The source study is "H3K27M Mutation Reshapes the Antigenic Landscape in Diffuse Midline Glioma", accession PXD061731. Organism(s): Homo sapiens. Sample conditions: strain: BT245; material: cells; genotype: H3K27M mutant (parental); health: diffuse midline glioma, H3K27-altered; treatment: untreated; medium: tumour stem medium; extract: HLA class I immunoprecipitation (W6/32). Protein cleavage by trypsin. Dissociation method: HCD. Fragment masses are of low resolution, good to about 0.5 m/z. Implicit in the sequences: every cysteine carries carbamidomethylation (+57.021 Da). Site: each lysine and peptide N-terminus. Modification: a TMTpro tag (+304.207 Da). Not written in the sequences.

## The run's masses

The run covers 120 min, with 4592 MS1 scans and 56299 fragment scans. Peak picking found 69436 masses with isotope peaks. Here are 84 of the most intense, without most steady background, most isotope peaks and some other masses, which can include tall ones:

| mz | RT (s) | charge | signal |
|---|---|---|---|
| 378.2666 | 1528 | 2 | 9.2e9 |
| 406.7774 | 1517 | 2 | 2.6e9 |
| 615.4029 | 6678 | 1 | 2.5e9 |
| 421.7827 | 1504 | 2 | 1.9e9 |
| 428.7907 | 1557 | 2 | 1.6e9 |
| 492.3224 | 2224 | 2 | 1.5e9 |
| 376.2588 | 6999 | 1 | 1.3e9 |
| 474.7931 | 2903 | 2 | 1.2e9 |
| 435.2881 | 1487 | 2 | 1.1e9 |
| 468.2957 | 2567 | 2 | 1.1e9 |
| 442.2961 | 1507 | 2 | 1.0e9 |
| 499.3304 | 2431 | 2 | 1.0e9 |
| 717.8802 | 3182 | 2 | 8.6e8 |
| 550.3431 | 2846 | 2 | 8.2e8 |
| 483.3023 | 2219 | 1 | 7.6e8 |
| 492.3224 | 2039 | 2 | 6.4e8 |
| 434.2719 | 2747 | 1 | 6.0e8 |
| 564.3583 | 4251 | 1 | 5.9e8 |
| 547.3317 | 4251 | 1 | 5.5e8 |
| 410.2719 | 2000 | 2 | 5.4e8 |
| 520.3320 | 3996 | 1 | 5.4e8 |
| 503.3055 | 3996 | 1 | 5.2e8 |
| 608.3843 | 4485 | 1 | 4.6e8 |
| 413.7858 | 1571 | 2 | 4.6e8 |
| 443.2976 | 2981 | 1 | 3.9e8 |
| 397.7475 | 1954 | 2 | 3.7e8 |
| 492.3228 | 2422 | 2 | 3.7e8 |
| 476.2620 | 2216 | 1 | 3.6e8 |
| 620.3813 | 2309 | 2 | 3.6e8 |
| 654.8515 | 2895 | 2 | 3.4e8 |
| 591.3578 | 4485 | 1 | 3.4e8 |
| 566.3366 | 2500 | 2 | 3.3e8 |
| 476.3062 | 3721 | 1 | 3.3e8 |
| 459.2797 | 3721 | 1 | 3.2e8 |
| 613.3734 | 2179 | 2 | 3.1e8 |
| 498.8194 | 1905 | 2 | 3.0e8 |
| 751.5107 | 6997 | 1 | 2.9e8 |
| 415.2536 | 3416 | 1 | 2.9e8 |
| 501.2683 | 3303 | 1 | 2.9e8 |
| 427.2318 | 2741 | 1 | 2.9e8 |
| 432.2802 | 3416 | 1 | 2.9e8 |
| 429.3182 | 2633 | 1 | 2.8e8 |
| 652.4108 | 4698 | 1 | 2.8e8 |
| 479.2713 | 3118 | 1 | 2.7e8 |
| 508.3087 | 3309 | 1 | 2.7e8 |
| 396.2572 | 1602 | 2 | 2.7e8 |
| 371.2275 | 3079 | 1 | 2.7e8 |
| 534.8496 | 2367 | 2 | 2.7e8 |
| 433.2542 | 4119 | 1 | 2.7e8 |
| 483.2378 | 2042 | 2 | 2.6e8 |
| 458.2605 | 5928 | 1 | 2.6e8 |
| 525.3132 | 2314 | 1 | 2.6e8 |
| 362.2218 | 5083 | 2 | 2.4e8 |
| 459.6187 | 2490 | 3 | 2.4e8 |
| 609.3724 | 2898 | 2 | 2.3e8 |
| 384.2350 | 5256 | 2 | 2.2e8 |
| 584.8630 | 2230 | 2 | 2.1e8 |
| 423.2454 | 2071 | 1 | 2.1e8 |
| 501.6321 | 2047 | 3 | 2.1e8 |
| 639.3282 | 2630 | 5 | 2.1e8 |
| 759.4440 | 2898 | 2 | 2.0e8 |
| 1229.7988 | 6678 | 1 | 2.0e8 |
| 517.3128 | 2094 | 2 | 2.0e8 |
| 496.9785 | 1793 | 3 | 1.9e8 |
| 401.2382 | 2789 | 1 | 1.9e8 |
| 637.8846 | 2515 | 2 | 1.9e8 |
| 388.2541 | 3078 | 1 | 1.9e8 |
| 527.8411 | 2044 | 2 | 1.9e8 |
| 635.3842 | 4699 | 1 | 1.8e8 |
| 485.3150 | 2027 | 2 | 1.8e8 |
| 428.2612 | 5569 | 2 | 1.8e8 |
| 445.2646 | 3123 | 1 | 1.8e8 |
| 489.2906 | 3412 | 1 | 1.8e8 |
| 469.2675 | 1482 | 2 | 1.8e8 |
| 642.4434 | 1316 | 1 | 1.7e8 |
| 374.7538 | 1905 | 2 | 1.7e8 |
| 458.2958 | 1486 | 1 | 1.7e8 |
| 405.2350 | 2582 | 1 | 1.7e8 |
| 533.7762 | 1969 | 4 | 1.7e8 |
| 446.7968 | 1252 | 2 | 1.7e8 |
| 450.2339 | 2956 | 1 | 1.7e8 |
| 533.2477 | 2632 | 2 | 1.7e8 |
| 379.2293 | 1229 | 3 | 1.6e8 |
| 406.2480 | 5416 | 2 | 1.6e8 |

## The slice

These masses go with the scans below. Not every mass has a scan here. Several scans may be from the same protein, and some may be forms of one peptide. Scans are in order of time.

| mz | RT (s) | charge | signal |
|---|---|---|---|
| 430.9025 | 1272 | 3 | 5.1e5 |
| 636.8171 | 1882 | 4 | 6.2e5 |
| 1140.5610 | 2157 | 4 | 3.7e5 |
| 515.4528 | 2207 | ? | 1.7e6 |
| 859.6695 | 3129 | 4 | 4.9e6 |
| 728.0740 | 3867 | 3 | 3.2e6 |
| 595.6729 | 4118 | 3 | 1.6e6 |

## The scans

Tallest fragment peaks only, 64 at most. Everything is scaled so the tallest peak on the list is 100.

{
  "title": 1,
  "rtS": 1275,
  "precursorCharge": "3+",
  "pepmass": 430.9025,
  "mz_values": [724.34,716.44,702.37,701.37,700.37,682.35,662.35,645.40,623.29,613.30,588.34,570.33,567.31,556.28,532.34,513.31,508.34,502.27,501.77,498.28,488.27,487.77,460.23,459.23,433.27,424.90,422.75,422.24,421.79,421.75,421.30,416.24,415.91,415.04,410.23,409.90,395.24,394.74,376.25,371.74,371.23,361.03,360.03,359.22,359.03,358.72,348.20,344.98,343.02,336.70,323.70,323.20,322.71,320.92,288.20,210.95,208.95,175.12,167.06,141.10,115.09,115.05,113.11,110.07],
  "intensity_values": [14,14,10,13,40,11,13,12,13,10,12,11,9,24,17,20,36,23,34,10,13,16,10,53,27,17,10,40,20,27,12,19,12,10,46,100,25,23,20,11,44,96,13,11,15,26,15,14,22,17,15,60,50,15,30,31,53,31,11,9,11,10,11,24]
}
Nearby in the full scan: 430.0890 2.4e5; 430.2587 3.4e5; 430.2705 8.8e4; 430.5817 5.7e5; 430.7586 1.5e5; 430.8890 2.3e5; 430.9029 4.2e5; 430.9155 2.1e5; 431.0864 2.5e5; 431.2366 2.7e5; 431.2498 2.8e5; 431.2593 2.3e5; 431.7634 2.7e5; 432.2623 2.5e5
Top candidate: GPGEMPEIR with an M+1 precursor
ID confidence: low
Other possibilities: nothing close
Marked peaks: 175.12 is y(1); 288.20 is y(2); 416.24 is y(7)^2+; 459.23 is b(2); 501.77 is b(7)^2+; 498.28 is b(3)-18; 488.27 is a(3); 323.20 is y(5)^2+ or b(4)^2+; 645.40 is b(4) or y(5); 424.90 is p-18^3+; 460.23 is b(2) isotope

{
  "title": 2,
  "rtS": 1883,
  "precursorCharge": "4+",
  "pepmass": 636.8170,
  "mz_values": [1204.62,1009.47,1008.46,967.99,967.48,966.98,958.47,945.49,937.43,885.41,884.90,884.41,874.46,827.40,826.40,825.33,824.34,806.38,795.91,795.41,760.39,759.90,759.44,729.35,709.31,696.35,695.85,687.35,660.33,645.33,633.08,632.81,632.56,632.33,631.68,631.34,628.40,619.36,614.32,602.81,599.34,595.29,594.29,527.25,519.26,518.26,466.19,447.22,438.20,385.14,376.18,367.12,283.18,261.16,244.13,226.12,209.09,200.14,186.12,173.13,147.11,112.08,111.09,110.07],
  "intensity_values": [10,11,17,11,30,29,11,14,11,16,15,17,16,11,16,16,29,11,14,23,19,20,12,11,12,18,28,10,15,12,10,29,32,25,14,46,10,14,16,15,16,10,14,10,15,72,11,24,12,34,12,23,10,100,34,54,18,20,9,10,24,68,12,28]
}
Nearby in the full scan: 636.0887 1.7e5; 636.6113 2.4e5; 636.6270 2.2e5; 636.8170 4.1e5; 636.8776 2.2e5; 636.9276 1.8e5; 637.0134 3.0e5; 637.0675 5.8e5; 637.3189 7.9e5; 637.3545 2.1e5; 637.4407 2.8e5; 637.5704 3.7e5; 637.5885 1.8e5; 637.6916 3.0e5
Top candidate: AFAETYPAASSLPNGDCGRPR with an M+3 precursor
ID confidence: low
Other possibilities: AFAETYPAASSLPN[+0.9840]GDCGRPR with an M+2 precursor - very low
The 1 Da shift has two readings: isotope or deamidation.
Marked peaks, assuming the first: 645.33 is y(5); 760.39 is y(6); 466.19 is y(8)^2+; 729.35 is y(14)^2+; 376.18 is b(1); 594.29 is b(3); 824.34 is b(5); 806.38 is b(5)-18 or b(13)^2+; 631.34 is p-18^4+; 825.33 is b(5) isotope

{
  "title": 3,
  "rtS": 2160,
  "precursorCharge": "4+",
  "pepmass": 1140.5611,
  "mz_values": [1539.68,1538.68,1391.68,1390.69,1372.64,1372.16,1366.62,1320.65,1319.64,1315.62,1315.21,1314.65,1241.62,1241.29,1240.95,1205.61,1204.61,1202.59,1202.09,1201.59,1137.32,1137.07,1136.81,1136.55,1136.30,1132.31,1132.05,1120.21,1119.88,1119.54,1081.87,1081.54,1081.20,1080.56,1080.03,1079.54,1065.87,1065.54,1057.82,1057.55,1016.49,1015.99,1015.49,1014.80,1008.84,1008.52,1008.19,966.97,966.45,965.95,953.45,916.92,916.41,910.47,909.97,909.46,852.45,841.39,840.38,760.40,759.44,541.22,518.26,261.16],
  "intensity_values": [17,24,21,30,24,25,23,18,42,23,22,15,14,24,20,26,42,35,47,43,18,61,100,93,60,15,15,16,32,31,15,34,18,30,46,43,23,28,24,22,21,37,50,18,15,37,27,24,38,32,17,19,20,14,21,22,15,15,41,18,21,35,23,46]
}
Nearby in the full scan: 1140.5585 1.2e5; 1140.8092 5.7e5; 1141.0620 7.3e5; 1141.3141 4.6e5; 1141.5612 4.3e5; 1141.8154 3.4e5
Top candidate: GGHQM[+15.9949]VIDVQTETVYLFGGWDGTQDLADFWAYSVK with an M+1 precursor
ID confidence: very low
Other possibilities: GGHQ[+0.9840]M[+15.9949]VIDVQTETVYLFGGWDGTQDLADFWAYSVK - very low; GGHQM[+15.9949]VIDVQTETVYLFGGWDGTQ[+0.9840]DLADFWAYSVK - very low; GGHQM[+15.9949]VIDVQ[+0.9840]TETVYLFGGWDGTQDLADFWAYSVK - very low
The 1 Da shift has two readings: isotope or deamidation.
Marked peaks, assuming the first: 1057.55 is y(6); 1204.61 is y(7); 1319.64 is y(8); 1390.69 is y(9); 1132.05 is y(17)^2+; 1372.16 is y(21)^2+; 1119.88 is b(17)^2+; 1205.61 is y(7) isotope; 1320.65 is y(8) isotope; 1391.68 is y(9) isotope

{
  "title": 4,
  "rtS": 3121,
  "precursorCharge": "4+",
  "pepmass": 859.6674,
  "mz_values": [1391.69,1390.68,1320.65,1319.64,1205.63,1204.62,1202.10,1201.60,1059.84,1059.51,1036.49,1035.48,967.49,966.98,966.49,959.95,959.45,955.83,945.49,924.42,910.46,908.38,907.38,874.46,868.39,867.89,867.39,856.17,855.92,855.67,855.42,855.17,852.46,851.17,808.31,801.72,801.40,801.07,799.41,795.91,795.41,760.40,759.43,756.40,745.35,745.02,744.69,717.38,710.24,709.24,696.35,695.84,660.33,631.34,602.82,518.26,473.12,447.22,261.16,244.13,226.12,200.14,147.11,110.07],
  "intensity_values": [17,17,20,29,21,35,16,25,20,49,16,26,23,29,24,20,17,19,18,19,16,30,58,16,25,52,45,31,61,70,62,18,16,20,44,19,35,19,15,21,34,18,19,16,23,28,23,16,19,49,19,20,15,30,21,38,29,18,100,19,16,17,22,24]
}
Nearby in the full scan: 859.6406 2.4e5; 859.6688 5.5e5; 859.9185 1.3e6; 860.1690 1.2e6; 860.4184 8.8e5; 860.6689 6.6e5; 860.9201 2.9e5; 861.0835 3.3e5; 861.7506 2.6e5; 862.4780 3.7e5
Top candidate: M[+15.9949]NDLTYFVLAAETESDMDEWIHTLNR with an M+1 precursor
ID confidence: very low
Other possibilities: QVFESDEAPDGNSYQDDQDDLKRR - very low; M[+15.9949]NDLTYFVLAAETESDMDEWIHTLN[+0.9840]R - very low
Marked peaks, assuming the first: 959.95 is b(14)^2+; 855.17 is p-18^4+; 110.07 is imm H

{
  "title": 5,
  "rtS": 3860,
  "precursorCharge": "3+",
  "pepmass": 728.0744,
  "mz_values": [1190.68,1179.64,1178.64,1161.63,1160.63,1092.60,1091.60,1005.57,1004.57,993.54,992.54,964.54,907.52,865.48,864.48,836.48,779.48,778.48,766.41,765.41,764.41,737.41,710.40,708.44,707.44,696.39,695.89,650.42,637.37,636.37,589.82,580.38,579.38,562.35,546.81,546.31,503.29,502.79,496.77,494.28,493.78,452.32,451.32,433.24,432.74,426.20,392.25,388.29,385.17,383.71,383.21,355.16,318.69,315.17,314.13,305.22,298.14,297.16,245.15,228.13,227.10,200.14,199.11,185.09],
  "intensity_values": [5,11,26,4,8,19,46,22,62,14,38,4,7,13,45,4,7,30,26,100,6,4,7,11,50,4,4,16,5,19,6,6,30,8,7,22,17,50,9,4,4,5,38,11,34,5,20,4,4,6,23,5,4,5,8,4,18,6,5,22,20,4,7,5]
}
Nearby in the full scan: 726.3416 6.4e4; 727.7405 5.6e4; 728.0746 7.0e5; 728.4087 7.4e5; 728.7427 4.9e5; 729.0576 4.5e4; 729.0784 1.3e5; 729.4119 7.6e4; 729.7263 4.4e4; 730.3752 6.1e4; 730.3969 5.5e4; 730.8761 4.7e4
Top candidate: M[+15.9949]QGQ[+0.9840]SPPAPTRGISK with an M+2 precursor
ID confidence: low
Other possibilities: nothing close
Marked peaks: 451.32 is y(1); 864.48 is y(5); 432.74 is y(5)^2+; 765.41 is b(12)^2+; 562.35 is b(2)-18

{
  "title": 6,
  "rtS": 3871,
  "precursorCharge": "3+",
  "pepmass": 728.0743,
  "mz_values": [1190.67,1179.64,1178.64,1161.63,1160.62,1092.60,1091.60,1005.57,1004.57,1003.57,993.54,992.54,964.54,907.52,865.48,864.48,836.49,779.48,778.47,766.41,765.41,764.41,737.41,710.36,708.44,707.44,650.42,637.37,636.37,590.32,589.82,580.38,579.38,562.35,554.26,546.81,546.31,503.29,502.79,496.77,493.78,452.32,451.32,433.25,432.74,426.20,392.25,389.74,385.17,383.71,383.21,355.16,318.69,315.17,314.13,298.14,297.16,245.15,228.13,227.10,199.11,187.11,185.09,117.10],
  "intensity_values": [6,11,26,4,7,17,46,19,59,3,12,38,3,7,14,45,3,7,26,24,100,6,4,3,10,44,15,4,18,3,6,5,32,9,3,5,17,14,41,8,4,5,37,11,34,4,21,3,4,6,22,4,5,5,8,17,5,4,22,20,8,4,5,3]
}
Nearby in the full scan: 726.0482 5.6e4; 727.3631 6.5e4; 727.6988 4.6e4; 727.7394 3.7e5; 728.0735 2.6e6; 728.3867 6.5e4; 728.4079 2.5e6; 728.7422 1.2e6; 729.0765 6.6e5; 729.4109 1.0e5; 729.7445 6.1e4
Top candidate: M[+15.9949]QGQ[+0.9840]SPPAPTRGISK with an M+2 precursor
ID confidence: low
Other possibilities: nothing close
Marked peaks: 451.32 is y(1); 864.48 is y(5); 432.74 is y(5)^2+; 765.41 is b(12)^2+; 562.35 is b(2)-18; 836.49 is b(5)-17

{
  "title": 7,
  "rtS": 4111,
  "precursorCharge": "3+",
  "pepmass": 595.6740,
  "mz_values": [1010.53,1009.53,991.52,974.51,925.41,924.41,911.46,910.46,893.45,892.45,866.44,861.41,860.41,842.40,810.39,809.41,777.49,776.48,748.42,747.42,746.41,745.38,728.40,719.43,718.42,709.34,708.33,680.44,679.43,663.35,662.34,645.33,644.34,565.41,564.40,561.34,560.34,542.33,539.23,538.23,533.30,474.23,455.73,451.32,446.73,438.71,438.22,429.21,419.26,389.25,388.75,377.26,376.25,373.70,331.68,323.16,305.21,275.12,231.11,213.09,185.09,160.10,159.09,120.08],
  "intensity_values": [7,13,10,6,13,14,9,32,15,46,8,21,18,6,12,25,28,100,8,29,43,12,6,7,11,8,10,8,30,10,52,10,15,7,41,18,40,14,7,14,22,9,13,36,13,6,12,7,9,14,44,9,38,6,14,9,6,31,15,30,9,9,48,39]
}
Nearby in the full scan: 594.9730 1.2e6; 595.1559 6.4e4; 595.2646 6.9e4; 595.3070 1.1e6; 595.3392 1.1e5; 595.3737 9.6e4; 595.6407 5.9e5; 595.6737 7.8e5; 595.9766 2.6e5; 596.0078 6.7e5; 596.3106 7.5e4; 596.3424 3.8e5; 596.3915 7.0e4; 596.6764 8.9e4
Top candidate: RSLSGSSPCPK with an M+1 precursor
ID confidence: low
Other possibilities: nothing close
Marked peaks: 451.32 is y(1); 708.33 is y(3); 662.34 is y(10)^2+; 231.11 is b(1)^2+; 644.34 is b(3)-17; 275.12 is b(2)^2+ or y(2)^2+; 446.73 is y(5)^2+ or b(6)^2+; 892.45 is y(5) or b(6)

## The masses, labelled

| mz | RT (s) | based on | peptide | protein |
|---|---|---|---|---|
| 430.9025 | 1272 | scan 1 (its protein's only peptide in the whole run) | GPGEMPEIR with an M+1 precursor (only a guess) | MDN1, if the peptide is right (rests on one peptide) |
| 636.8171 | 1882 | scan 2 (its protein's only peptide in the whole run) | AFAETYPAASSLPNGDCGRPR with an M+3 precursor (only a guess) | ADSS2, if the peptide is right (rests on one peptide) |
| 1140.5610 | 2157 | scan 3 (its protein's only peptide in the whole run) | GGHQM[+15.9949]VIDVQTETVYLFGGWDGTQDLADFWAYSVK with an M+1 precursor (only a guess) | MKLN1, if the peptide is right (rests on one peptide) |
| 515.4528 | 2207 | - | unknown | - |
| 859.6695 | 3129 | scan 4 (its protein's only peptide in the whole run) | M[+15.9949]NDLTYFVLAAETESDMDEWIHTLNR with an M+1 precursor (only a guess) | DOCK10, if the peptide is right (rests on one peptide) |
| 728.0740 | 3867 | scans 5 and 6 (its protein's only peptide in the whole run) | M[+15.9949]QGQ[+0.9840]SPPAPTRGISK with an M+2 precursor (uncertain) | CKAP5, if the peptide is right (rests on one peptide) |
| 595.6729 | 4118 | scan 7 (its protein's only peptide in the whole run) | RSLSGSSPCPK with an M+1 precursor (uncertain) | SRRM2, if the peptide is right (rests on one peptide) |